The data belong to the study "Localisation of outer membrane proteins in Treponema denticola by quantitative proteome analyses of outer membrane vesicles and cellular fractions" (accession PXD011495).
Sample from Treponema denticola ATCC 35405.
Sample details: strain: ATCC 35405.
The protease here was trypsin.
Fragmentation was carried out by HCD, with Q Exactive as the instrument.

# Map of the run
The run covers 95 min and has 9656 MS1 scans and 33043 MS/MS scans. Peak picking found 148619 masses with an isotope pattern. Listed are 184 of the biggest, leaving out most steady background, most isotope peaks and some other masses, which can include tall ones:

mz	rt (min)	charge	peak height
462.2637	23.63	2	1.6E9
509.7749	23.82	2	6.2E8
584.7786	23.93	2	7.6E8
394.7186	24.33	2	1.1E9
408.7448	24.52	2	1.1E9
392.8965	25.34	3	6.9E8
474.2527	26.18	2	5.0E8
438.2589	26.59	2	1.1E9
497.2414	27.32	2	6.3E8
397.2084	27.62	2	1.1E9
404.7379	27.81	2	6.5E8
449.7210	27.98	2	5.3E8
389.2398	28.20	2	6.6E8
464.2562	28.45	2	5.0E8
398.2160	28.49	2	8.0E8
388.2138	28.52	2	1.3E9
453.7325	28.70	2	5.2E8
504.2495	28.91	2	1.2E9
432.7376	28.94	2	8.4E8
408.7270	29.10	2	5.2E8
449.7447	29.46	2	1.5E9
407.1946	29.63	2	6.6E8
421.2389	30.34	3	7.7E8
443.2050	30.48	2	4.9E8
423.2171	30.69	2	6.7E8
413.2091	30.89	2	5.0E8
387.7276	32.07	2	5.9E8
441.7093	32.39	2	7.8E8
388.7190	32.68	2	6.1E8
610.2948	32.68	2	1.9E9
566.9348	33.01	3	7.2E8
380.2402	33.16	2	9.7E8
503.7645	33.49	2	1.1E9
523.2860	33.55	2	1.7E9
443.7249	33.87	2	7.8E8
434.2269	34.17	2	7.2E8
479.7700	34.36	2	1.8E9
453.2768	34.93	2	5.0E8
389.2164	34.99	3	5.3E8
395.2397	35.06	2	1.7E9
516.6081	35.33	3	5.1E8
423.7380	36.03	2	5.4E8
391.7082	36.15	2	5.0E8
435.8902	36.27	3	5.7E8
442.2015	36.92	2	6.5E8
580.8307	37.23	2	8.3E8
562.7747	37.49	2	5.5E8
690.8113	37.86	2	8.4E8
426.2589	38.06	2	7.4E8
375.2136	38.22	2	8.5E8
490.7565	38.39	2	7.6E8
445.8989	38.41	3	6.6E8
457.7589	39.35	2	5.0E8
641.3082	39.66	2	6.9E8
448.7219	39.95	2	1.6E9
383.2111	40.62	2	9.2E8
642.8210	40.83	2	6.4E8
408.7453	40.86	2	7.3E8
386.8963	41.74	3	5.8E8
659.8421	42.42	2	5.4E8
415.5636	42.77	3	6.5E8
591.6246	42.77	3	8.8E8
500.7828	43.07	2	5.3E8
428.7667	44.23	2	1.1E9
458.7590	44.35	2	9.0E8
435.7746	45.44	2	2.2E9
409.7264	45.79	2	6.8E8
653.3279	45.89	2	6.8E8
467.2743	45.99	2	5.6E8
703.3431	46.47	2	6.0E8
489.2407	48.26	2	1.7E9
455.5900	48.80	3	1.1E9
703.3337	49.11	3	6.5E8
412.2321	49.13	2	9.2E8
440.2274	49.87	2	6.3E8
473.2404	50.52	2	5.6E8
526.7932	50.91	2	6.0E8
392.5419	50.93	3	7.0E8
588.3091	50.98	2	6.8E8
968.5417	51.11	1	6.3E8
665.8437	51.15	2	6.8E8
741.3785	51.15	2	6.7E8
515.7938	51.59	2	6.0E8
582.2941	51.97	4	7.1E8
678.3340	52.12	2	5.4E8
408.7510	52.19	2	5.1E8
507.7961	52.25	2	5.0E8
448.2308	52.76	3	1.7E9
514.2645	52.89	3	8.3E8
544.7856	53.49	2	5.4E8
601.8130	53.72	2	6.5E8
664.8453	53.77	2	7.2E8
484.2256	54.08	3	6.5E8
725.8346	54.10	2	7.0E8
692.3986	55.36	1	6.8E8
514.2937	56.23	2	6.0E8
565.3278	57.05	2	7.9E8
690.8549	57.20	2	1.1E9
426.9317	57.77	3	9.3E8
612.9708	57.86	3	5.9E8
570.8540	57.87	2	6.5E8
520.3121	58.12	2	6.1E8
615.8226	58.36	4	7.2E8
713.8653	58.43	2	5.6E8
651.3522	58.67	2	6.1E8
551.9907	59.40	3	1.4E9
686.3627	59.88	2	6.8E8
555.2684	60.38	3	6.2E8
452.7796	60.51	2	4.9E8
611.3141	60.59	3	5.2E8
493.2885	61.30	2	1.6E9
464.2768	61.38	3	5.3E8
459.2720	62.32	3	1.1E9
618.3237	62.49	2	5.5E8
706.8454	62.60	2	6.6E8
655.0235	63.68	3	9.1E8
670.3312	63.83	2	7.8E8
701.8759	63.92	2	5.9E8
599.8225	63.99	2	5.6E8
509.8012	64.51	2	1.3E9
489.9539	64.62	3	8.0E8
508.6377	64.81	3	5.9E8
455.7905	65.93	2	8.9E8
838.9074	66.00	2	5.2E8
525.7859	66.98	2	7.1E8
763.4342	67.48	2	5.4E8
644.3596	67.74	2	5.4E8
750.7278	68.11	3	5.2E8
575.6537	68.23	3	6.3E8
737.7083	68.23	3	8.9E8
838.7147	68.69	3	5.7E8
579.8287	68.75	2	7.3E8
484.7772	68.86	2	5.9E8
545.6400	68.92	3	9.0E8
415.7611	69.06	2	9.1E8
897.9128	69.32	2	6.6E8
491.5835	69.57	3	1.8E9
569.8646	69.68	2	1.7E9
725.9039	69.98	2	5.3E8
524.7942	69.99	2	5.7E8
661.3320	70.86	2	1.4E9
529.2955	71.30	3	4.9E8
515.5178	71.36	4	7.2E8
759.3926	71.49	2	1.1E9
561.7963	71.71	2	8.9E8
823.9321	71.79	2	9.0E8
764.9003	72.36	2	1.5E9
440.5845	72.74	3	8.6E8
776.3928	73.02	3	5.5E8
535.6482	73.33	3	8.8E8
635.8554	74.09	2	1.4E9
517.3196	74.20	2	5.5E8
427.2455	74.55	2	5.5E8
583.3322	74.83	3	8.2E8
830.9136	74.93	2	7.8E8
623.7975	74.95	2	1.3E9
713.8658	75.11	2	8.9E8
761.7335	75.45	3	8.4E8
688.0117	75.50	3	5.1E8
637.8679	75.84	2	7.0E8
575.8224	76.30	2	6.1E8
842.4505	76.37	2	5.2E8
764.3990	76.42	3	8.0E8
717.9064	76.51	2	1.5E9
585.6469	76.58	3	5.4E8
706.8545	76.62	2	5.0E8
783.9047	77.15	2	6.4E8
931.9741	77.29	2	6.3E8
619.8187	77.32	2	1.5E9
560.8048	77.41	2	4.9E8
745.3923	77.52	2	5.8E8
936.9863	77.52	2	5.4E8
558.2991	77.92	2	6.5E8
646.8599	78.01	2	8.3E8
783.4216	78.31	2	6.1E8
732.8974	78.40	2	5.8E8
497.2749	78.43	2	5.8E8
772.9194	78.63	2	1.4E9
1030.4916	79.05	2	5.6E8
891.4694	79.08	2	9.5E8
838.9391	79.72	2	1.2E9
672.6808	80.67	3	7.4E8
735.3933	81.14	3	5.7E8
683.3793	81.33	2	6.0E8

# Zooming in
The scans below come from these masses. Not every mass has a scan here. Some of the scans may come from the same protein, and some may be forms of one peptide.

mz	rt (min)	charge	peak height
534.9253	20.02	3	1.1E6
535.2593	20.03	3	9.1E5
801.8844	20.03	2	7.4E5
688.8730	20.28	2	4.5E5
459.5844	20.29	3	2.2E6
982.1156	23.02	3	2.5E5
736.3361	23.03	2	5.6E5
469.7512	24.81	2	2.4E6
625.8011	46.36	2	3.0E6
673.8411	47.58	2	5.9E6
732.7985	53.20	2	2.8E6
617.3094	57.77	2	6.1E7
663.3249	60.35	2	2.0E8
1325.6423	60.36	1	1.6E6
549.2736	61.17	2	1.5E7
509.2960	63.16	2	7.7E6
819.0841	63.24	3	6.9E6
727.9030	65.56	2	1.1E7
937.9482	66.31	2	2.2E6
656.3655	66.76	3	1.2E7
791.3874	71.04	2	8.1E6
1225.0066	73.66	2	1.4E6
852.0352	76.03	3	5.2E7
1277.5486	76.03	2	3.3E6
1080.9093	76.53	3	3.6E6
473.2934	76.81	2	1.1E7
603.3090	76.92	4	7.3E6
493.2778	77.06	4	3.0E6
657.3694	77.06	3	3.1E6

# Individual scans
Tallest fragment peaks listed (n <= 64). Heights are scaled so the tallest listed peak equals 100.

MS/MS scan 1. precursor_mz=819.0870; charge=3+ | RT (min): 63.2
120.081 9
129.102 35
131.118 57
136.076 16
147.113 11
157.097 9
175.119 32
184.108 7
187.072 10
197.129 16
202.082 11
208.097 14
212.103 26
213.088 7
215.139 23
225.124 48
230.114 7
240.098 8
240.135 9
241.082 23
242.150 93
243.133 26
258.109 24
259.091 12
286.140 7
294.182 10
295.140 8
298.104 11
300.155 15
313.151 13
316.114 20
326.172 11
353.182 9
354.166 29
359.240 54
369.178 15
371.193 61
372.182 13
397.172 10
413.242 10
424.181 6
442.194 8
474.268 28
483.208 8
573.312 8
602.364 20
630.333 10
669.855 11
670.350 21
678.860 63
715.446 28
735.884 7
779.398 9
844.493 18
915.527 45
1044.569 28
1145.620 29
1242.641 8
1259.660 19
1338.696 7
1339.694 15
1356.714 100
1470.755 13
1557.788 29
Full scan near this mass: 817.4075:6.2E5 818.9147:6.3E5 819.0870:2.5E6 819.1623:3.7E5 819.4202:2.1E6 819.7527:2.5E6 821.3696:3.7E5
Peak assignments: y1 +R 175.119; y3 +AI 359.240; y4 +D 474.268; y5 +K 602.364; y6 +L 715.446; y7 +E 844.493; y8 +A 915.527; y9 +E 1044.569; y10 +T 1145.620; y10²⁺ 573.312; y11 +N 1259.660; y11²⁺ 630.333; y12 +P 1356.714; y12²⁺ 678.860; y13 +N 1470.755; y13²⁺ 735.884; y14 +S 1557.788; y14²⁺ 779.398; b2 +LQ 242.150; b3 +E 371.193; y11-NH3 1242.641; y12-H2O 1338.696; y12-NH3 1339.694; y12-H2O²⁺ 669.855; y12-NH3²⁺ 670.350; b2-NH3 225.124; b3-H2O 353.182; b3-NH3 354.166; GV-CO internal 129.102; GV internal 157.097; NP-CO internal 184.108; EG internal 187.072; SN internal 202.082; NP internal 212.103; EL-CO internal 215.139; QE-CO internal 230.114; QE-H2O internal 240.098; EE-H2O internal 241.082; EL internal 243.133; QE internal 258.109; EE internal 259.091; EGV internal 286.140; PNT-H2O internal 295.140; EEG-H2O internal 298.104; DAI internal 300.155; PNT internal 313.151; EEG internal 316.114; PNTE internal 442.194
Shortlist:
* LQELEEGVSNPNTEAELKDAIR (high)
From: TPR domain protein (TDE_1206, Q73NE7)

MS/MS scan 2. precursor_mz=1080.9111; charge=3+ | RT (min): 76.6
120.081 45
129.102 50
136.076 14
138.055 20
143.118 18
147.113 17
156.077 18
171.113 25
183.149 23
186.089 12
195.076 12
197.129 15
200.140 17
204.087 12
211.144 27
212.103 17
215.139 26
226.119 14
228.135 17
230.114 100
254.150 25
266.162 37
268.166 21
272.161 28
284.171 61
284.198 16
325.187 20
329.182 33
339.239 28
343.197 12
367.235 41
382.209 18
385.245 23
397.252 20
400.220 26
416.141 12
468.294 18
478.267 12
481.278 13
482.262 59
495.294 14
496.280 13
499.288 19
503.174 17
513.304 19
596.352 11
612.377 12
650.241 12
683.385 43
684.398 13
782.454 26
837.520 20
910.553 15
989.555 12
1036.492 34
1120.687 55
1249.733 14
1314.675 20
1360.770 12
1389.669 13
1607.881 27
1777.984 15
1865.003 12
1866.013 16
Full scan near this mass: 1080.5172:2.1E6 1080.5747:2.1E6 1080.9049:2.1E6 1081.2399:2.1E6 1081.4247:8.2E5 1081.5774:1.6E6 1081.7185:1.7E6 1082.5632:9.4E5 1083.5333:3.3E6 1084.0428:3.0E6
Peak assignments: no ion series assigned
Shortlist: no peptide assigned

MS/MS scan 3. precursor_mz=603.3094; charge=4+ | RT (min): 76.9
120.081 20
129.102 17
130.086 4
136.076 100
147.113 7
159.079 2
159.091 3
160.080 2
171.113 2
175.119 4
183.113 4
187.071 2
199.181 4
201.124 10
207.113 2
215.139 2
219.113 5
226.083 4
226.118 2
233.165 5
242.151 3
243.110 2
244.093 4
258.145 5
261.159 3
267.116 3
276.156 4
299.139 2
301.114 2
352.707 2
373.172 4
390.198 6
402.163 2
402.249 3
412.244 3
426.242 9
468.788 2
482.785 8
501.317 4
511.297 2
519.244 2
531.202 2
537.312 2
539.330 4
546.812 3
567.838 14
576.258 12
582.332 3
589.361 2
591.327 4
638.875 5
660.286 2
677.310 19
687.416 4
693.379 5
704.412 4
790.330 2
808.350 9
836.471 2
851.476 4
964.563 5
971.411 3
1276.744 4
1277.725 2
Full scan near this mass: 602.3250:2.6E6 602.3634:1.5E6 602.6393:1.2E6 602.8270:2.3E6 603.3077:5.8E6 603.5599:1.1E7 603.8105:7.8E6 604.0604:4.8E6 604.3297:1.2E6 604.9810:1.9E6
Peak assignments: y1 +K 147.113; y2 +E 276.156; y3 +N 390.198; y4 +E 519.244; y5 +G 576.258; y6 +T 677.310; y7 +M 808.350; y8 +Y 971.411; b5 591.327; b6 +L 704.412; b6²⁺ 352.707; b7 +F 851.476; b7²⁺ 426.242; b8 +L 964.563; b8²⁺ 482.785; b9²⁺ +L 539.330; b10²⁺ +G 567.838; b12 +AA 1276.744; b12²⁺ 638.875; y1-H2O 129.102; y1-NH3 130.086; y2-H2O 258.145; y3-NH3 373.172; y6-NH3 660.286; LG internal 171.113; GE internal 187.071; EN-H2O internal 226.083; LF-CO internal 233.165; LGA internal 242.151; EN internal 244.093; LF internal 261.159; GEN internal 301.114; TGEN internal 402.163; immonium F 120.081; immonium Y 136.076
Shortlist:
* KPIDHLFLLGAAYYMTGENEK (high)
From: TPR domain protein (TDE_1206, Q73NE7)

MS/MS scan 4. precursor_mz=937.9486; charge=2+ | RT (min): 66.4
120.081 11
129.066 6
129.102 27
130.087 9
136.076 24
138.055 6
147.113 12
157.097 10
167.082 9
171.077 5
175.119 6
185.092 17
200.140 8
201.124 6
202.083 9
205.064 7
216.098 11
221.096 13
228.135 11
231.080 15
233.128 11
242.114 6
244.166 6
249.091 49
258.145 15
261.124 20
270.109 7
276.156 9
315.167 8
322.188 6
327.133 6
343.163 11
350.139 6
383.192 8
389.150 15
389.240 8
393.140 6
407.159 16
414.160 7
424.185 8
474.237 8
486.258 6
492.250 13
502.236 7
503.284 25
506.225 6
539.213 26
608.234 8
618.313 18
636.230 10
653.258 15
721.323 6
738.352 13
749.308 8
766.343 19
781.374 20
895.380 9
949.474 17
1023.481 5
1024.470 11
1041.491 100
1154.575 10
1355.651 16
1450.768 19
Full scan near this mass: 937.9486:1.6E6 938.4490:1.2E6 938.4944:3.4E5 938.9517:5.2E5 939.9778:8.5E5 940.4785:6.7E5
Peak assignments: y1 +K 147.113; y2 +E 276.156; y3 +L 389.240; y4 +N 503.284; y5 +D 618.313; y6 +Y 781.374; y8 +PY 1041.491; y9 +I 1154.575; y11 +SN 1355.651; b2 +M[+15.9949]T 249.091; b3 +T 350.139; b4 +G 407.159; b7 +ISN 721.323; y1-H2O 129.102; y1-NH3 130.087; y2-H2O 258.145; y4-NH3 486.258; y8-H2O 1023.481; y8-NH3 1024.470; b2-CH4SO 185.092; b2-H2O 231.080; b4-CH4SO 343.163; b4-H2O 389.150; b5-H2O 502.236; a2 221.096; NI-CO internal 200.140; IS internal 201.124; SN internal 202.083; NI internal 228.135; PY-CO internal 233.128; PY internal 261.124; ISN internal 315.167; YY internal 327.133; YDN internal 393.140; PYY internal 424.185; YDNL internal 506.225; PYYD internal 539.213; PYYDN internal 653.258; PYYDNL internal 766.343; immonium Y 136.076
Shortlist:
* M[+15.9949]TTGISNIPYYDNLEK (high)
From: Glycosyl transferase, group 2 family protein (TDE_1429, Q73MS8)

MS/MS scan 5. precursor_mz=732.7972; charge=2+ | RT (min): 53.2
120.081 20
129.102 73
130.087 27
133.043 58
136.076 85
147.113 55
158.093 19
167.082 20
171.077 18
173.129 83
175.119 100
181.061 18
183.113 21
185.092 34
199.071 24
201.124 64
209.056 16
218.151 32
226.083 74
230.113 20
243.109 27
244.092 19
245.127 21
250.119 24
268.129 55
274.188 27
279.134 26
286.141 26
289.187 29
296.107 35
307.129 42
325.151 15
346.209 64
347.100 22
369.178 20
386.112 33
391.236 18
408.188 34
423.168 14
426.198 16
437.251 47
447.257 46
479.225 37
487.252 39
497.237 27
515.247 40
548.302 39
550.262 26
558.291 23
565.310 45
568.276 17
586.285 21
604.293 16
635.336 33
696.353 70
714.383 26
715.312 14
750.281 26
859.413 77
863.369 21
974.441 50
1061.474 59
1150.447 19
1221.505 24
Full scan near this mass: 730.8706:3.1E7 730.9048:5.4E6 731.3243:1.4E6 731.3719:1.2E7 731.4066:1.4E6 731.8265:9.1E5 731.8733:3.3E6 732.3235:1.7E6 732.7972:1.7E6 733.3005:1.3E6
Peak assignments: y1 +R 175.119; y2 +V 274.188; y3 +Y 437.251; y4 +Q 565.310; y5 +M 696.353; y6 +Y 859.413; y7 +D 974.441; y8 +S 1061.474; y9 +C[+57.0215] 1221.505; b2 +EN 244.092; y1-NH3 158.093; b2-H2O 226.083; b3-H2O 386.112; YMQ internal 423.168; immonium C(cam) 133.043; immonium Y 136.076
Shortlist:
* ENC[+57.0215]SDYMQYVR (high)
From: Glycosyl transferase, group 2 family protein (TDE_1429, Q73MS8)

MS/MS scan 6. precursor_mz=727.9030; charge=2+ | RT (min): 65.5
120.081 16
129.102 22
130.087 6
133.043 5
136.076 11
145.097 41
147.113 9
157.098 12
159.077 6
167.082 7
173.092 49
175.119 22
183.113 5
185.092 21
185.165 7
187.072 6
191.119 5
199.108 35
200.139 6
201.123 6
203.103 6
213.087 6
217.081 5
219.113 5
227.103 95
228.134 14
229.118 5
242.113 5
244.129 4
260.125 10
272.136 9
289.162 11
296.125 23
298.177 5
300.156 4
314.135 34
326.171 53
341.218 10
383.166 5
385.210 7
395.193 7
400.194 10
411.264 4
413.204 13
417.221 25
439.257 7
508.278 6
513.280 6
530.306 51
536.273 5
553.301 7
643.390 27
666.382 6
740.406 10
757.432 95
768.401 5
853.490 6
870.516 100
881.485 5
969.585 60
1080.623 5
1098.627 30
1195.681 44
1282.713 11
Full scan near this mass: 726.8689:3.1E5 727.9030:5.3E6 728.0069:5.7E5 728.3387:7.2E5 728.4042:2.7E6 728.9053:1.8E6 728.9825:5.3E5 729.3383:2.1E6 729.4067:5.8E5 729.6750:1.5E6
Peak assignments: y1 +R 175.119; y2 +N 289.162; y3 +Q 417.221; y4 +I 530.306; y5 +I 643.390; y6 +N 757.432; y7 +I 870.516; y8 +V 969.585; y9 +E 1098.627; y10 +P 1195.681; y11 +S 1282.713; b2 +TA 173.092; b3 +S 260.125; y2-NH3 272.136; y3-NH3 400.194; y4-NH3 513.280; y6-NH3 740.406; y7-NH3 853.490; y9-H2O 1080.623; b3-H2O 242.113; a2 145.097; SP-CO internal 157.098; AS internal 159.077; SP-H2O internal 167.082; SP internal 185.092; PE-CO internal 199.108; IN-CO internal 200.139; EV-CO internal 201.123; PE internal 227.103; IN internal 228.134; EV internal 229.118; SPE-H2O internal 296.125; SPE internal 314.135; PEV internal 326.171; INI internal 341.218; SPEV internal 413.204; PEVI internal 439.257; PEVIN internal 553.301; PEVINI internal 666.382
Shortlist:
* TASPEVINIIQNR (high)
From: Glycosyl transferase, group 2 family protein (TDE_1429, Q73MS8)

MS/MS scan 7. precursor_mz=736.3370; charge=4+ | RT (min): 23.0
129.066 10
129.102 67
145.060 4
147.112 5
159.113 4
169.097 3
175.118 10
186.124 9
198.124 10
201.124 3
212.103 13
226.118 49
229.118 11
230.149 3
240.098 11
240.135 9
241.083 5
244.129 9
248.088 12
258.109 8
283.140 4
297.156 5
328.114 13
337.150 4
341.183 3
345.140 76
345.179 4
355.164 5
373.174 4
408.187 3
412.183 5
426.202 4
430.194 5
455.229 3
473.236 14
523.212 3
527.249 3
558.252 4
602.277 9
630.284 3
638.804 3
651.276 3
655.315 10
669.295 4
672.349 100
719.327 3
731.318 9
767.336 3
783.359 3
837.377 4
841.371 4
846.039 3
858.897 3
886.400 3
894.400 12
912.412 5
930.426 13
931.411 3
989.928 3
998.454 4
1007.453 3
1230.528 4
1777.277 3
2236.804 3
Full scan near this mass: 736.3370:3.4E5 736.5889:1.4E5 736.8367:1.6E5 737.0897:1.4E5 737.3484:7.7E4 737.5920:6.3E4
Peak assignments: y2 +ND 248.088; y3 +P 345.140; y4 +K 473.236; y5 +E 602.277; y6 +E 731.318; y7²⁺ +Q 430.194; y10 +EQN 1230.528; y14²⁺ 858.897; y15²⁺ +A 894.400; b2 +GS 145.060; b3 +V 244.129; b4 +E 373.174; b6 +QG 558.252; b9 +KDE 930.426; y3-NH3 328.114; y4-H2O 455.229; y7-H2O 841.371; y17-NH3²⁺ 998.454; b3-H2O 226.118; b4-H2O 355.164; b8-H2O 783.359; b9-H2O 912.412; b13-H2O²⁺ 669.295; a4 345.179; GK internal 186.124; VE-CO internal 201.124; PN internal 212.103; VE internal 229.118; TK internal 230.149; EQ-H2O internal 240.098; EQ internal 258.109; PQA internal 297.156; EPQA internal 426.202; PQAET internal 527.249
Shortlist:
* GSVEQGKDEPQAETKQEQNQEEKPND (high)
From: Organic solvent tolerance-like N-terminal domain-containing protein (TDE_0645, Q73PZ9)

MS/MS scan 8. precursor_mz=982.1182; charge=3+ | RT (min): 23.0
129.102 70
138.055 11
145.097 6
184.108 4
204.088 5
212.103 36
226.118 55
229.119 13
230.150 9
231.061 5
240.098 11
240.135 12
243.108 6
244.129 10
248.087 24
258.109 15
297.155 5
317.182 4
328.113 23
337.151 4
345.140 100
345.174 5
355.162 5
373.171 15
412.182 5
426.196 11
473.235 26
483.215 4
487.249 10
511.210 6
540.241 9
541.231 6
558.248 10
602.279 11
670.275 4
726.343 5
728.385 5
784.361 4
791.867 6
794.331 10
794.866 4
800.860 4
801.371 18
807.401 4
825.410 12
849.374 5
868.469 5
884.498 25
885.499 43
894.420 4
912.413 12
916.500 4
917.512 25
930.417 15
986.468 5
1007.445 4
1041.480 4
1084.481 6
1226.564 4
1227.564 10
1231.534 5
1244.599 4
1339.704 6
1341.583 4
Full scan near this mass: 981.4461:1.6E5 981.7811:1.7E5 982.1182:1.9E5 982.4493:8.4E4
Peak assignments: y2 +ND 248.087; y3 +P 345.140; y4 +K 473.235; y5 +E 602.279; b3 +GSV 244.129; b4 +E 373.171; b6 +QG 558.248; b8 +KD 801.371; b9 +E 930.417; b12 +PQA 1226.564; y2-NH3 231.061; y3-NH3 328.113; y23-NH3²⁺ 1341.583; b3-H2O 226.118; b4-H2O 355.162; b5-H2O 483.215; b6-H2O 540.241; b6-NH3 541.231; b9-H2O 912.413; a4 345.174; PN-CO internal 184.108; PN internal 212.103; VE internal 229.119; TK internal 230.150; EQ-H2O internal 240.098; QN internal 243.108; EQ internal 258.109; PQA internal 297.155; EPQA internal 426.196; ETKQ internal 487.249; b12 13C 1227.564
Shortlist:
* GSVEQGKDEPQAETKQEQNQEEKPND as its M+2 isotope (fairly high)
From: Organic solvent tolerance-like N-terminal domain-containing protein (TDE_0645, Q73PZ9)

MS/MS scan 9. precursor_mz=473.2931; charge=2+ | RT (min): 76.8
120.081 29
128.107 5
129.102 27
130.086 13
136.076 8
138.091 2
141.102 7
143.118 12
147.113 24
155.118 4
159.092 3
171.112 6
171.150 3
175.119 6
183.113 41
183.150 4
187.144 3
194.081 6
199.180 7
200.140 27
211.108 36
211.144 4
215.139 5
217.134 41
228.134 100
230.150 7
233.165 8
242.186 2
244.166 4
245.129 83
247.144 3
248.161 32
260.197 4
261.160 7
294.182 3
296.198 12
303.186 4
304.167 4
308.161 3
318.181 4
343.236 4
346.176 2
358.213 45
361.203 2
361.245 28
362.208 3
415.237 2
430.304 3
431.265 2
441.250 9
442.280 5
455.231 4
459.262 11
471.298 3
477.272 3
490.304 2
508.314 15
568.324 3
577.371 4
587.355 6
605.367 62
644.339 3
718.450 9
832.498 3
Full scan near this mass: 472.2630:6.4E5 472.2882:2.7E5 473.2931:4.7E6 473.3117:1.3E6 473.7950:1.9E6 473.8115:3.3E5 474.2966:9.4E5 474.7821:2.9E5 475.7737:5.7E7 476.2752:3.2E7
Peak assignments: y1 +K 147.113; y2 +T 248.161; y3 +L 361.245; y4 +F 508.314; y5 +P 605.367; y5²⁺ 303.186; y6 +I 718.450; y7 +N 832.498; b2 +LN 228.134; y1-H2O 129.102; y1-NH3 130.086; y2-H2O 230.150; y3-H2O 343.236; y4-H2O 490.304; y5-H2O 587.355; y5-H2O²⁺ 294.182; b2-NH3 211.108; a2 200.140; IP-CO internal 183.150; LT-CO internal 187.144; IP internal 211.144; LT internal 215.139; PF-CO internal 217.134; FL-CO internal 233.165; PF internal 245.129; FL internal 261.160; IPF internal 358.213; FLT internal 362.208; PFLT internal 459.262; IPFL internal 471.298; immonium F 120.081
Shortlist:
* LNIPFLTK (high)
From: Membrane protein, putative (TDE_0650, Q73PZ4)

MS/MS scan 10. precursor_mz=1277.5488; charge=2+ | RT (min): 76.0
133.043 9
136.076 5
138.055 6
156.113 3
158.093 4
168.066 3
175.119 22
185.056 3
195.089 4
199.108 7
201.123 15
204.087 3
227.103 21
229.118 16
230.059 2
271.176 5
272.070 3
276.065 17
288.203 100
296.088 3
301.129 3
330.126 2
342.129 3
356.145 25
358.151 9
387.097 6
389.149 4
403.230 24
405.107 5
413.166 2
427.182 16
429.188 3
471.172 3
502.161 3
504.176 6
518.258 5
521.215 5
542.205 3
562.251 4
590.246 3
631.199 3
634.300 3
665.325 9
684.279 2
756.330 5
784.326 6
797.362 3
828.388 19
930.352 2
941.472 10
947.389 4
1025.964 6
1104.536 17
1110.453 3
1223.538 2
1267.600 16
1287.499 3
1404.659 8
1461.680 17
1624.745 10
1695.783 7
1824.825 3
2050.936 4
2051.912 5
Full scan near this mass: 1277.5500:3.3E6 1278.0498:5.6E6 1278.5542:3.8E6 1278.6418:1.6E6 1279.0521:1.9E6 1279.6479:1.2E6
Peak assignments: y1 +R 175.119; y2 +L 288.203; y3 +D 403.230; y4 +D 518.258; y5 +F 665.325; y6 +Y 828.388; y7 +I 941.472; y8 +Y 1104.536; y9 +Y 1267.600; y10 +H 1404.659; y11 +G 1461.680; y12 +Y 1624.745; y13 +A 1695.783; y14 +E 1824.825; y16 +PE 2050.936; y16²⁺ 1025.964; b2 +VE 229.118; b3 +C[+57.0215] 389.149; b4 +D 504.176; b8 930.352; b11 +YGH 1287.499; y1-NH3 158.093; y2-NH3 271.176; a2 201.123; GH internal 195.089; PE-CO internal 199.108; PE internal 227.103; C[+57.0215]D internal 276.065; HY internal 301.129; DPE internal 342.129; PEE internal 356.145; YGH internal 358.151; EC[+57.0215]D-H2O internal 387.097; EC[+57.0215]D internal 405.107; PEEA internal 427.182; AYGH internal 429.188; DPEE internal 471.172; EC[+57.0215]DP internal 502.161; YGHY internal 521.215; PEEAY internal 590.246; immonium C(cam) 133.043; immonium Y 136.076
Shortlist:
* VEC[+57.0215]DPEEAYGHYYIYFDDLR (high)
From: Flagellar filament outer layer protein FlaA, putative (TDE_1409, Q73MU8)

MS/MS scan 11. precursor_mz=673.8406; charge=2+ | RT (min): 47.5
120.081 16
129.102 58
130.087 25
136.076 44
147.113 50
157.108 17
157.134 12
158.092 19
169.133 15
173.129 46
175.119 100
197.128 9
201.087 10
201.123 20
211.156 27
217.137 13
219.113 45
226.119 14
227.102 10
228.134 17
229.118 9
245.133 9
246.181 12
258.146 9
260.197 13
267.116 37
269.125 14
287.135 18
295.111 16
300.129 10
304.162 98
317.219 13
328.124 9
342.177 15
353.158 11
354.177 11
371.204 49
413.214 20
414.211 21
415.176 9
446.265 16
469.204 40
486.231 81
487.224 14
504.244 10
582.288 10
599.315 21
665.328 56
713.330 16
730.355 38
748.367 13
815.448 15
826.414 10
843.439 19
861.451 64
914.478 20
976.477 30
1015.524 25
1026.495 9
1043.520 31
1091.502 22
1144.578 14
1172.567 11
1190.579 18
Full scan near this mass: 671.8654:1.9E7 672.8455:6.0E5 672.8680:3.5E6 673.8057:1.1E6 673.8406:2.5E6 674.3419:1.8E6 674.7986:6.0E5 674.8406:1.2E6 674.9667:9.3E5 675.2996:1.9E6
Peak assignments: y1 +R 175.119; y2 +E 304.162; y4 +AE 504.244; y6 +MI 748.367; y7 +I 861.451; y8 +D 976.477; y9 +D 1091.502; y10 +V 1190.579; b3 +RVD 371.204; b4 +D 486.231; b5 +I 599.315; b6 +M 730.355; b7 +I 843.439; b8 +A 914.478; b9 +E 1043.520; b10 +E 1172.567; y1-H2O 157.108; y1-NH3 158.092; y2-NH3 287.135; b3-NH3 354.177; b4-NH3 469.204; b5-NH3 582.288; b6-NH3 713.330; b7-NH3 826.414; b9-NH3 1026.495; a7 815.448; a9 1015.524; parent-NH3²⁺ 665.328; AE internal 201.087; DI-CO internal 201.123; IM-CO internal 217.137; DI internal 229.118; IM internal 245.133
Shortlist:
* RVDDIMIAEER (high)
From: TPR domain protein (TDE_1206, Q73NE7)

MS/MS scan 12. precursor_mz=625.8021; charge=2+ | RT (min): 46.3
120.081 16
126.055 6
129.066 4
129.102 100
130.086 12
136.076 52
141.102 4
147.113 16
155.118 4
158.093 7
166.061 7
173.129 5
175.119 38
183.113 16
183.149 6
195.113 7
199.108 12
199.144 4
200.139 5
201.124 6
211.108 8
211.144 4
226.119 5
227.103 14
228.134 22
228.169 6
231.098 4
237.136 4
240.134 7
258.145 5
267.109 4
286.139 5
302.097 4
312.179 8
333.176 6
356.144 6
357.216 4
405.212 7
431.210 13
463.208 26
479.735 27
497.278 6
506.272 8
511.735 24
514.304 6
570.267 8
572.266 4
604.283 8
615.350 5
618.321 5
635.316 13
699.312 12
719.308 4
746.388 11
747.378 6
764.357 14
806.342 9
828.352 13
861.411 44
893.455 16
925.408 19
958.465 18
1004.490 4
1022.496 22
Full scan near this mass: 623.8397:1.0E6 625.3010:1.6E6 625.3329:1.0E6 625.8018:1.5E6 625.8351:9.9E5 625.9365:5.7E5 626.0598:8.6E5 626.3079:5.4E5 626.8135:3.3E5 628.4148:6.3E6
Peak assignments: no ion series assigned
Shortlist: unidentified

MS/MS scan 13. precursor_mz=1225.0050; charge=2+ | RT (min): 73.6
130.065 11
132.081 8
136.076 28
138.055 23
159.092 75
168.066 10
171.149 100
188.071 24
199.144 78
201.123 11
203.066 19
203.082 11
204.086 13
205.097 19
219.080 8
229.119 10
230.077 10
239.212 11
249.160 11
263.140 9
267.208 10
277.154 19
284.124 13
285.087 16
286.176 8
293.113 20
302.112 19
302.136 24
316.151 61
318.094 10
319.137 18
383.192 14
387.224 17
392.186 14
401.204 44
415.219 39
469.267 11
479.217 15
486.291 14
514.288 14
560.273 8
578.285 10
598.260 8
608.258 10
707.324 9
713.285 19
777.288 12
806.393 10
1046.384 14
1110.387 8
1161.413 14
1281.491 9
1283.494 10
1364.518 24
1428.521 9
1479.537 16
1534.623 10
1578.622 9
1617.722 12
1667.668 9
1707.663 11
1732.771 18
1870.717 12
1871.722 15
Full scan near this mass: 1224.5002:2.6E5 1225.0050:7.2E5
Peak assignments: y1 +W 205.097; y2 +N 319.137; y10 1281.491; y11 +M[+15.9949] 1428.521; b2 +VV 199.144; b3 +S 286.176; b4 +D 401.204; b5 +L 514.288; b7 +YE 806.393; y2-NH3 302.112; y11-CH4SO 1364.518; y13-CH4SO 1578.622; y14-CH4SO 1707.663; y15-CH4SO 1870.717; b4-H2O 383.192; b15-CH4SO 1732.771; a2 171.149; a5 486.291; VSD-H2O internal 284.124; VSD internal 302.136; SDL internal 316.151; VSDL internal 415.219; SDLY internal 479.217; immonium Y 136.076; immonium W 159.092; y15-CH4SO 13C 1871.722
Shortlist:
* VVSDLYEVDM[+15.9949]RDQDDMSDNW as its M+1 isotope (medium)
* VVSDLYEVDMRDQDDM[+15.9949]SDNW as its M+1 isotope (very low)
The peaks do not settle the modification site.
From: Flagellar filament outer layer protein FlaA, putative (TDE_1409, Q73MU8)

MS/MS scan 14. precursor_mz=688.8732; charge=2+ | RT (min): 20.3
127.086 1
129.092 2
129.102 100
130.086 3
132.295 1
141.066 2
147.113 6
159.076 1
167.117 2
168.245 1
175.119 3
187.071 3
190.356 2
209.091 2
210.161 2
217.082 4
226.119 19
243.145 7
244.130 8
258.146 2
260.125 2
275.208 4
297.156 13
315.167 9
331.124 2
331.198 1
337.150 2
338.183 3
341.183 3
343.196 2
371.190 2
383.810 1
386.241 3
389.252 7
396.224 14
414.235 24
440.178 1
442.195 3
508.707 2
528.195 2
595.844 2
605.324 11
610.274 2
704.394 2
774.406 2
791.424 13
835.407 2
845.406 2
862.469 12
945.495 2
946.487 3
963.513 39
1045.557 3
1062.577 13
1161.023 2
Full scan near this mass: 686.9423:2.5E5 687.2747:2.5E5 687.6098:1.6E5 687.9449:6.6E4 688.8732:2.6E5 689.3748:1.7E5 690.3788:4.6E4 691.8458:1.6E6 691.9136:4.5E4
Peak assignments: y1 +K 147.113; y2 +K 275.208; y3 +N 389.252; y5 +SE 605.324; y6 +V 704.394; y7 +S 791.424; y8 +A 862.469; y9 +T 963.513; y10 +V 1062.577; y11²⁺ +K 595.844; b2 +AD 187.071; b3 +K 315.167; b4 +V 414.235; y1-H2O 129.102; y1-NH3 130.086; y7-NH3 774.406; y9-H2O 945.495; y9-NH3 946.487; y10-NH3 1045.557; b3-H2O 297.156; a2 159.076; a4 386.241; SE internal 217.082; NK internal 243.145; DK internal 244.130; ASV internal 258.146; TAS internal 260.125; SEN internal 331.124; DKV internal 343.196
Shortlist:
* ADKVTASVSENKK (high)
From: Organic solvent tolerance-like N-terminal domain-containing protein (TDE_0645, Q73PZ9)

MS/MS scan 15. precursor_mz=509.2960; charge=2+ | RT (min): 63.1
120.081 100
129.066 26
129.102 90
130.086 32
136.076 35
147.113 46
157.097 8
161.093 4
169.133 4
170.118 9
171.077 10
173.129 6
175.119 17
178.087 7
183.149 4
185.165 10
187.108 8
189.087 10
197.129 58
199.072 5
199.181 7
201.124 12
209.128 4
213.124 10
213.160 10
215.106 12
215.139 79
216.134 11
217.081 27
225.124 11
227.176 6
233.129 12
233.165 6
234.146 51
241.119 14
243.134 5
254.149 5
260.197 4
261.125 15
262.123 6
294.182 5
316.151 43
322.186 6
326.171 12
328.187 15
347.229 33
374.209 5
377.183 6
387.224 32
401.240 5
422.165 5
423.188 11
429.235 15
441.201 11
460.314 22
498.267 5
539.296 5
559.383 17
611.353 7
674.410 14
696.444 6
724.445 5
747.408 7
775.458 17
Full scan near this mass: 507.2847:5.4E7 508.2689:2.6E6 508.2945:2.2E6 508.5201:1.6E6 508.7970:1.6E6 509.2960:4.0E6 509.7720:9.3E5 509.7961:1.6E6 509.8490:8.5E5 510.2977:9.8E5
Peak assignments: y1 +K 147.113; y2 +S 234.146; y3 +L 347.229; y4 +L 460.314; y5 +V 559.383; y6 +D 674.410; y7 +T 775.458; b2 +EI 243.134; y1-H2O 129.102; y1-NH3 130.086; y2-H2O 216.134; b2-H2O 225.124; b3-H2O 326.171; b4-H2O 441.201; a2 215.139; TDV internal 316.151; DVL internal 328.187; ITDV internal 429.235
Shortlist:
* EITDVLLSK (high)
From: Glycosyl transferase, group 2 family protein (TDE_1429, Q73MS8)

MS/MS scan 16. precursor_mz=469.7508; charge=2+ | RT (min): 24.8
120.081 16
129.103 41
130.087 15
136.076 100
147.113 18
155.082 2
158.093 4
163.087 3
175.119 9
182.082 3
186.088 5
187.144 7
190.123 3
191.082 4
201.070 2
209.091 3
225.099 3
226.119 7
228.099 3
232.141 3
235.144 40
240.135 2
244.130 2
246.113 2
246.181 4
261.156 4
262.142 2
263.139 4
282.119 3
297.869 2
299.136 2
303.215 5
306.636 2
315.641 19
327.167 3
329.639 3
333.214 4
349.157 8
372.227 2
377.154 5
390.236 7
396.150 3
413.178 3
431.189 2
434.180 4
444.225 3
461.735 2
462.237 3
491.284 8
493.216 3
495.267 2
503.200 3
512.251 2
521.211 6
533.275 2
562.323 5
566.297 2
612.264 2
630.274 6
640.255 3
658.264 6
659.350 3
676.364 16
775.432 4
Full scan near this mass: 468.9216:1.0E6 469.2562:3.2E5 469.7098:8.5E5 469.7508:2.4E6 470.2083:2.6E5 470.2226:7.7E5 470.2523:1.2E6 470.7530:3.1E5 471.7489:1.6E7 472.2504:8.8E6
Peak assignments: y1 +K 147.113; y2 +V 246.181; y3 +S 333.214; y4 +G 390.236; y5 +T 491.284; y6 +A 562.323; y7 +N 676.364; y8 +V 775.432; b2 +YV 263.139; y1-H2O 129.103; y1-NH3 130.087; y4-H2O 372.227; b4-NH3 431.189; a2 235.144; NA-CO internal 158.093; NA internal 186.088; GSV-H2O internal 226.119; GSV internal 244.130; immonium Y 136.076
Shortlist:
* YVNATGSVK (high)
From: Organic solvent tolerance-like N-terminal domain-containing protein (TDE_0645, Q73PZ9)

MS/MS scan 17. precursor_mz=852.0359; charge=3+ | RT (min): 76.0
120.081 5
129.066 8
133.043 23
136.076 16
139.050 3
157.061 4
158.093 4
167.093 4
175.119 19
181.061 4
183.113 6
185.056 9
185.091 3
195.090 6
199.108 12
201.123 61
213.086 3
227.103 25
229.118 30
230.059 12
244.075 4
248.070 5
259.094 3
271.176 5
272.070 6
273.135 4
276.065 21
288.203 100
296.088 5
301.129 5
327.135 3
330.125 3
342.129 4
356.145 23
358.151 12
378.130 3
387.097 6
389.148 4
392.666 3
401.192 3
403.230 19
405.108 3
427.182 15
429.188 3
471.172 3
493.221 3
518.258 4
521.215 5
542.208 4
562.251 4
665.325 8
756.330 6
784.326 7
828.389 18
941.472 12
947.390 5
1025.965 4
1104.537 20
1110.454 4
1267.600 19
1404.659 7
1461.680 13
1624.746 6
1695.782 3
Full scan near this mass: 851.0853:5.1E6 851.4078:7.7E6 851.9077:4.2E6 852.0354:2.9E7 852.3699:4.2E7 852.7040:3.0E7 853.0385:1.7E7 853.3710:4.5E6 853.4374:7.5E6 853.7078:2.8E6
The same neutral mass as scan 10, in a different charge state and at about the same time. Shared peaks include scan 10's y7, y8, y9, y10, y11, y12, y13 and y16²⁺.
Peak assignments: y1 +R 175.119; y2 +L 288.203; y3 +D 403.230; y4 +D 518.258; y5 +F 665.325; y6 +Y 828.389; y7 +I 941.472; y8 +Y 1104.537; y9 +Y 1267.600; y10 +H 1404.659; y11 +G 1461.680; y12 +Y 1624.746; y13 +A 1695.782; y16²⁺ +PEE 1025.965; b2 +VE 229.118; b3 +C[+57.0215] 389.148; y1-NH3 158.093; y2-NH3 271.176; a2 201.123; DP-CO internal 185.091; PE-CO internal 199.108; DP internal 213.086; PE internal 227.103; C[+57.0215]D-CO internal 248.070; EE internal 259.094; HY-CO internal 273.135; C[+57.0215]D internal 276.065; HY internal 301.129; YY internal 327.135; DPE internal 342.129; PEE internal 356.145; YGH internal 358.151; FDD internal 378.130; EC[+57.0215]D-H2O internal 387.097; EC[+57.0215]D internal 405.108; PEEA internal 427.182; AYGH internal 429.188; DPEE internal 471.172; YGHY internal 521.215; immonium F 120.081; immonium C(cam) 133.043; immonium Y 136.076
Shortlist:
* VEC[+57.0215]DPEEAYGHYYIYFDDLR (high)
From: Flagellar filament outer layer protein FlaA, putative (TDE_1409, Q73MU8)

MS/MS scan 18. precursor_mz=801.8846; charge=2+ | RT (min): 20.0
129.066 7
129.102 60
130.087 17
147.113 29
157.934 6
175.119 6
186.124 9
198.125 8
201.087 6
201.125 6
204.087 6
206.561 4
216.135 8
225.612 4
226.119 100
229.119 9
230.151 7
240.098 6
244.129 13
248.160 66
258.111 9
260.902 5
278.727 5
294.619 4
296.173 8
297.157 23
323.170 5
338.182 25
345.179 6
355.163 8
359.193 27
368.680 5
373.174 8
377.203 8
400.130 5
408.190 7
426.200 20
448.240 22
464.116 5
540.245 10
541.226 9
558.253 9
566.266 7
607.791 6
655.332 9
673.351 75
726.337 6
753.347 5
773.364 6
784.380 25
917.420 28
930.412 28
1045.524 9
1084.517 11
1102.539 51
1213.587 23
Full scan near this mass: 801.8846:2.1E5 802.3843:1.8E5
Compared with scan 7, the neutral mass is about 1339.56 Da lighter. Shared peaks include scan 7's b3, b4, b6 and b9.
Peak assignments: y1 +K 147.113; y2 +T 248.160; y3 +E 377.203; y4 +A 448.240; y6 +PQ 673.351; y8 +DE 917.420; y9 +K 1045.524; y10 +G 1102.539; y14²⁺ 773.364; b3 +GSV 244.129; b4 +E 373.174; b6 +QG 558.253; b9 +KDE 930.412; y1-H2O 129.102; y1-NH3 130.087; y2-H2O 230.151; y3-H2O 359.193; y7-H2O 784.380; y10-H2O 1084.517; b3-H2O 226.119; b4-H2O 355.163; b6-H2O 540.245; b6-NH3 541.226; a3 216.135; a4 345.179; GK internal 186.124; AE internal 201.087; VE-CO internal 201.125; VE internal 229.119; PQA internal 297.157; EPQA internal 426.200
Shortlist:
* GSVEQGKDEPQAETK (high)
From: Organic solvent tolerance-like N-terminal domain-containing protein (TDE_0645, Q73PZ9)

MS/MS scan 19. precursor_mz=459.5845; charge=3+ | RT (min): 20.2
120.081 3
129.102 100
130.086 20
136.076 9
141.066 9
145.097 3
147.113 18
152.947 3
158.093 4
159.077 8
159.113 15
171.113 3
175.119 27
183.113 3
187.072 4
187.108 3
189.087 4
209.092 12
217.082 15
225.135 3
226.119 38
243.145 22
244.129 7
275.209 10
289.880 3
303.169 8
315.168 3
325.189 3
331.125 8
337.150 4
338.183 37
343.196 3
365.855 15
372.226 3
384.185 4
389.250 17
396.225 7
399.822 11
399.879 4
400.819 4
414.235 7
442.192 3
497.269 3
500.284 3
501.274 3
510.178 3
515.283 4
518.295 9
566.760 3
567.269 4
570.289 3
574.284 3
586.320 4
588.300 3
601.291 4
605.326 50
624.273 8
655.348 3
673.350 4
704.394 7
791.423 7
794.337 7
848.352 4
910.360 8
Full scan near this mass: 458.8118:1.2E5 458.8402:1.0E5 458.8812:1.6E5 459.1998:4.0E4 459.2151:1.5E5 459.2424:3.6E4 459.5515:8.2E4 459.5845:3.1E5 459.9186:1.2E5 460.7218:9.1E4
The same neutral mass as scan 14, in a different charge state and at about the same time. Recurring here: scan 14's b3, b4, y1, y2, y3, y5, y6 and y7.
Peak assignments: y1 +K 147.113; y2 +K 275.209; y3 +N 389.250; y4 +E 518.295; y5 +S 605.326; y5²⁺ 303.169; y6 +V 704.394; y7 +S 791.423; b2 +AD 187.072; b3 +K 315.168; b4 +V 414.235; b5 +T 515.283; b6 +A 586.320; b7 +S 673.350; y1-H2O 129.102; y1-NH3 130.086; y3-NH3 372.226; y4-H2O 500.284; y4-NH3 501.274; y5-NH3 588.300; b4-H2O 396.225; b5-H2O 497.269; b7-H2O 655.348; a2 159.077; SEN internal 331.125; DKV internal 343.196
Shortlist:
* ADKVTASVSENKK (high)
From: Organic solvent tolerance-like N-terminal domain-containing protein (TDE_0645, Q73PZ9)

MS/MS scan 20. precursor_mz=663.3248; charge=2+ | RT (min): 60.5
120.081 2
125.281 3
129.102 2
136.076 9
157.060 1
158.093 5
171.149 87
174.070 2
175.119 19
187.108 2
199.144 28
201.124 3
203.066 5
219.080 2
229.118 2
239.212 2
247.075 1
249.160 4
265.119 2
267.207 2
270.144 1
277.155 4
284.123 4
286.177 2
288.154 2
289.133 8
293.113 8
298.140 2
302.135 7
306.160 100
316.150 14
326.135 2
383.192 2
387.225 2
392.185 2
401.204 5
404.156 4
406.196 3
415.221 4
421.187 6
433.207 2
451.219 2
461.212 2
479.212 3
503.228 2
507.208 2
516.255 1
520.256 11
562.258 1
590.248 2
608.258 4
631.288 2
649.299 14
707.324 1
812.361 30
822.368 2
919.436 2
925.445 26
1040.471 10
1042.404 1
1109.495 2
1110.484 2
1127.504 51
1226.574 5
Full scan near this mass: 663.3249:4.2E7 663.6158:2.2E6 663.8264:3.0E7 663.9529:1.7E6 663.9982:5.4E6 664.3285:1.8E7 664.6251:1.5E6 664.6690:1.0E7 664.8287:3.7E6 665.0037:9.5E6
Peak assignments: y1 +R 175.119; y2 +M 306.160; y3 +D 421.187; y4 +V 520.256; y5 +E 649.299; y6 +Y 812.361; y7 +L 925.445; y8 +D 1040.471; y9 +S 1127.504; y10 +V 1226.574; b2 +VV 199.144; b3 +S 286.177; b4 +D 401.204; y1-NH3 158.093; y2-NH3 289.133; y3-NH3 404.156; y4-NH3 503.228; y5-H2O 631.288; y5-H2O²⁺ 316.150; y9-H2O 1109.495; y9-NH3 1110.484; b4-H2O 383.192; a2 171.149; VS internal 187.108; DL-CO internal 201.124; SD internal 203.066; DM-CO internal 219.080; DL internal 229.118; DM internal 247.075; LY-CO internal 249.160; YE-CO internal 265.119; LY internal 277.155; VSD-H2O internal 284.123; YE internal 293.113; VSD internal 302.135; DLY internal 392.185; LYE internal 406.196; VSDL internal 415.221; SDLY internal 479.212; YEVD internal 507.208; immonium Y 136.076
Shortlist:
* VVSDLYEVDMR (high)
From: Flagellar filament outer layer protein FlaA, putative (TDE_1409, Q73MU8)

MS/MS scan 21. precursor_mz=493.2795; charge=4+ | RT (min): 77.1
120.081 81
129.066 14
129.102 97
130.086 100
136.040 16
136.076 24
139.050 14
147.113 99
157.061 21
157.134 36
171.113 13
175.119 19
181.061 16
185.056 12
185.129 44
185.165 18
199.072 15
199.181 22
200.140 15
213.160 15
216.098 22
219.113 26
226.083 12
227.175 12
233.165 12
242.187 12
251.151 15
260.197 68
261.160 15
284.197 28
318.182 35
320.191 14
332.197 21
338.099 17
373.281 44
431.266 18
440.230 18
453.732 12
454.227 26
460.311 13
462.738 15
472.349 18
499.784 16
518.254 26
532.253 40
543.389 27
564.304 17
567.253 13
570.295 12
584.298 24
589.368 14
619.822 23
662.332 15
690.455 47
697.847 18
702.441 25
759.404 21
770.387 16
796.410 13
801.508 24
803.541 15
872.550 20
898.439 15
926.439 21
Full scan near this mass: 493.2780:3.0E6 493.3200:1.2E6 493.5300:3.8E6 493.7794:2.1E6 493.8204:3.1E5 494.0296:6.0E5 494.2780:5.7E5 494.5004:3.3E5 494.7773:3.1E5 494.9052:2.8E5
Peak assignments: y1 +K 147.113; y2 +L 260.197; y3 +L 373.281; y4 +V 472.349; y5 +A 543.389; y6 +F 690.455; y7 +I 803.541; y1-H2O 129.102; y1-NH3 130.086; y2-H2O 242.187; b2-H2O 226.083; a2 216.098; AVL internal 284.197; FAV internal 318.182; IFA internal 332.197; IFAV internal 431.266; immonium F 120.081; immonium Y 136.076
Shortlist:
* NEQEYRPLHIFAVLLK (fairly high)
From: Glycosyl transferase, group 2 family protein (TDE_1429, Q73MS8)

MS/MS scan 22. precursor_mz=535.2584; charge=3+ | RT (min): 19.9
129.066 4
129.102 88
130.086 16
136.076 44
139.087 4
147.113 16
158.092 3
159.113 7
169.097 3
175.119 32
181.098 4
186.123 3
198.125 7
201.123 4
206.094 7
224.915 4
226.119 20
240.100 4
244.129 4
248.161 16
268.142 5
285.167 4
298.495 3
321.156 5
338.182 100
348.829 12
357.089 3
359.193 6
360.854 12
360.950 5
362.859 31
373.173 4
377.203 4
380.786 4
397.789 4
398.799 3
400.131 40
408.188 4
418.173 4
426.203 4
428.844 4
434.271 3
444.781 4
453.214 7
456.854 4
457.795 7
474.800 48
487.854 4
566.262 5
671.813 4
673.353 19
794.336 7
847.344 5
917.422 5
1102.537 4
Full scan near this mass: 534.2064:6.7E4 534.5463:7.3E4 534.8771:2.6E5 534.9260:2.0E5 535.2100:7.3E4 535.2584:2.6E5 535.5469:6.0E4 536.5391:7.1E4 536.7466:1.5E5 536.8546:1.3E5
Peak assignments: y1 +K 147.113; y2 +T 248.161; y3 +E 377.203; y6 +PQA 673.353; y8 +DE 917.422; y10 +GK 1102.537; b3 +GSV 244.129; b4 +E 373.173; y1-H2O 129.102; y1-NH3 130.086; y3-H2O 359.193; y12-NH3²⁺ 671.813; b3-H2O 226.119
Shortlist:
* GSVEQGKDEPQAETK as its M+1 isotope (high)
From: Organic solvent tolerance-like N-terminal domain-containing protein (TDE_0645, Q73PZ9)

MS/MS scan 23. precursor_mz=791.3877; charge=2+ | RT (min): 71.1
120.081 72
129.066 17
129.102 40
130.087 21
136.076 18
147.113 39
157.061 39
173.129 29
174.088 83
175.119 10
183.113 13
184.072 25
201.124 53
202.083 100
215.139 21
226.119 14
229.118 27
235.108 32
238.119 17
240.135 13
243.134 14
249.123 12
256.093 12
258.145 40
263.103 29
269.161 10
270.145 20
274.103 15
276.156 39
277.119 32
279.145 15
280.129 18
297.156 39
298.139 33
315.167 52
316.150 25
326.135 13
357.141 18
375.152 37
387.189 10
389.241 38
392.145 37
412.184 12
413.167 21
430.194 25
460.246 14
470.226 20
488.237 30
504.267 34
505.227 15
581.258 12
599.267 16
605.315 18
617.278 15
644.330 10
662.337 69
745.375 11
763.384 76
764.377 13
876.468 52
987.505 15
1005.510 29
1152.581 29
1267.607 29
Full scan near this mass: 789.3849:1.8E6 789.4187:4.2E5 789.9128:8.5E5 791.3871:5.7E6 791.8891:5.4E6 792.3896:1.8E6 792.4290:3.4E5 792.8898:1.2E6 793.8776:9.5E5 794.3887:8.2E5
Peak assignments: y1 +K 147.113; y2 +E 276.156; y3 +I 389.241; y4 +D 504.267; y5 +T 605.315; y6 +G 662.337; y7 +T 763.384; y8 +L 876.468; y9 +E 1005.510; y10 +F 1152.581; y11 +D 1267.607; b2 +NS 202.083; b3 +L 315.167; b4 +D 430.194; y1-H2O 129.102; y1-NH3 130.087; y2-H2O 258.145; y6-H2O 644.330; y7-H2O 745.375; y9-H2O 987.505; b2-H2O 184.072; b3-H2O 297.156; b3-NH3 298.139; b4-H2O 412.184; b4-NH3 413.167; a2 174.088; SL-CO internal 173.129; SL-H2O internal 183.113; SL internal 201.124; LT internal 215.139; LD internal 229.118; DF-CO internal 235.108; EL internal 243.134; FE-CO internal 249.123; GTD-H2O internal 256.093; DF internal 263.103; GTD internal 274.103; FE internal 277.119; SLD internal 316.150; TGTD internal 375.152; GTDI internal 387.189; DFE internal 392.145; LDFE internal 505.227; immonium F 120.081
Shortlist:
* NSLDFELTGTDIEK (high)
From: TPR domain protein (TDE_1206, Q73NE7)

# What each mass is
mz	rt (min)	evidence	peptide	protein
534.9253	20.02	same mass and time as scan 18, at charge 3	GSVEQGKDEPQAETK	Organic solvent tolerance-like N-terminal domain-containing protein (Q73PZ9)
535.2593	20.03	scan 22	GSVEQGKDEPQAETK as its M+1 isotope	Organic solvent tolerance-like N-terminal domain-containing protein (Q73PZ9)
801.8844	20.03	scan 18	GSVEQGKDEPQAETK	Organic solvent tolerance-like N-terminal domain-containing protein (Q73PZ9)
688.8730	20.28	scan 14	ADKVTASVSENKK	Organic solvent tolerance-like N-terminal domain-containing protein (Q73PZ9)
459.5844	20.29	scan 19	ADKVTASVSENKK	Organic solvent tolerance-like N-terminal domain-containing protein (Q73PZ9)
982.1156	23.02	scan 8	GSVEQGKDEPQAETKQEQNQEEKPND as its M+2 isotope	Organic solvent tolerance-like N-terminal domain-containing protein (Q73PZ9)
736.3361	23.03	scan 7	GSVEQGKDEPQAETKQEQNQEEKPND	Organic solvent tolerance-like N-terminal domain-containing protein (Q73PZ9)
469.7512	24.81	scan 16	YVNATGSVK	Organic solvent tolerance-like N-terminal domain-containing protein (Q73PZ9)
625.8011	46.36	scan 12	unassigned	-
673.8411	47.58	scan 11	RVDDIMIAEER	TPR domain protein (Q73NE7)
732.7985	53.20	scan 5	ENC[+57.0215]SDYMQYVR	Glycosyl transferase, group 2 family protein (Q73MS8)
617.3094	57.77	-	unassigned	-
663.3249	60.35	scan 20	VVSDLYEVDMR	Flagellar filament outer layer protein FlaA, putative (Q73MU8)
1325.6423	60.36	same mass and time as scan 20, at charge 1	VVSDLYEVDMR	Flagellar filament outer layer protein FlaA, putative (Q73MU8)
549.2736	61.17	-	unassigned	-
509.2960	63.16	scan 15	EITDVLLSK	Glycosyl transferase, group 2 family protein (Q73MS8)
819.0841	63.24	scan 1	LQELEEGVSNPNTEAELKDAIR	TPR domain protein (Q73NE7)
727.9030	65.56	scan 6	TASPEVINIIQNR	Glycosyl transferase, group 2 family protein (Q73MS8)
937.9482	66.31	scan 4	M[+15.9949]TTGISNIPYYDNLEK	Glycosyl transferase, group 2 family protein (Q73MS8)
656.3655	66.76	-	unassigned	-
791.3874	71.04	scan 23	NSLDFELTGTDIEK	TPR domain protein (Q73NE7)
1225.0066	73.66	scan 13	VVSDLYEVDM[+15.9949]RDQDDMSDNW as its M+1 isotope (site uncertain)	Flagellar filament outer layer protein FlaA, putative (Q73MU8)
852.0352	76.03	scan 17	VEC[+57.0215]DPEEAYGHYYIYFDDLR	Flagellar filament outer layer protein FlaA, putative (Q73MU8)
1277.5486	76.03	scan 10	VEC[+57.0215]DPEEAYGHYYIYFDDLR	Flagellar filament outer layer protein FlaA, putative (Q73MU8)
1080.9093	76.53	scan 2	unassigned	-
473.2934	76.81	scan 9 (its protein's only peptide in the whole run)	LNIPFLTK	Membrane protein, putative (Q73PZ4) (rests on one peptide)
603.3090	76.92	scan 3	KPIDHLFLLGAAYYMTGENEK	TPR domain protein (Q73NE7)
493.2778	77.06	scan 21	NEQEYRPLHIFAVLLK	Glycosyl transferase, group 2 family protein (Q73MS8)
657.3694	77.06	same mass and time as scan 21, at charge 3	NEQEYRPLHIFAVLLK	Glycosyl transferase, group 2 family protein (Q73MS8)

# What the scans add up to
- Scans 1, 3, 11 and 23: 4 peptides of TPR domain protein (TDE_1206, Q73NE7). These scans cover residues 30-51, 56-66, 118-131 and 186-206 of its 240 residues.
- Scans 4, 5, 6, 15 and 21: 5 peptides of Glycosyl transferase, group 2 family protein (TDE_1429, Q73MS8). These scans cover residues 137-145, 203-218, 240-250, 264-276 and 300-315 of its 327 residues.
- Scans 7, 8, 14, 16, 18, 19 and 22: 4 peptides of Organic solvent tolerance-like N-terminal domain-containing protein (TDE_0645, Q73PZ9). These scans cover residues 41-53, 84-92 and 213-238 of its 238 residues.
- Scans 10, 13, 17 and 20: 3 peptides of Flagellar filament outer layer protein FlaA, putative (TDE_1409, Q73MU8). These scans cover residues 207-246 of its 246 residues.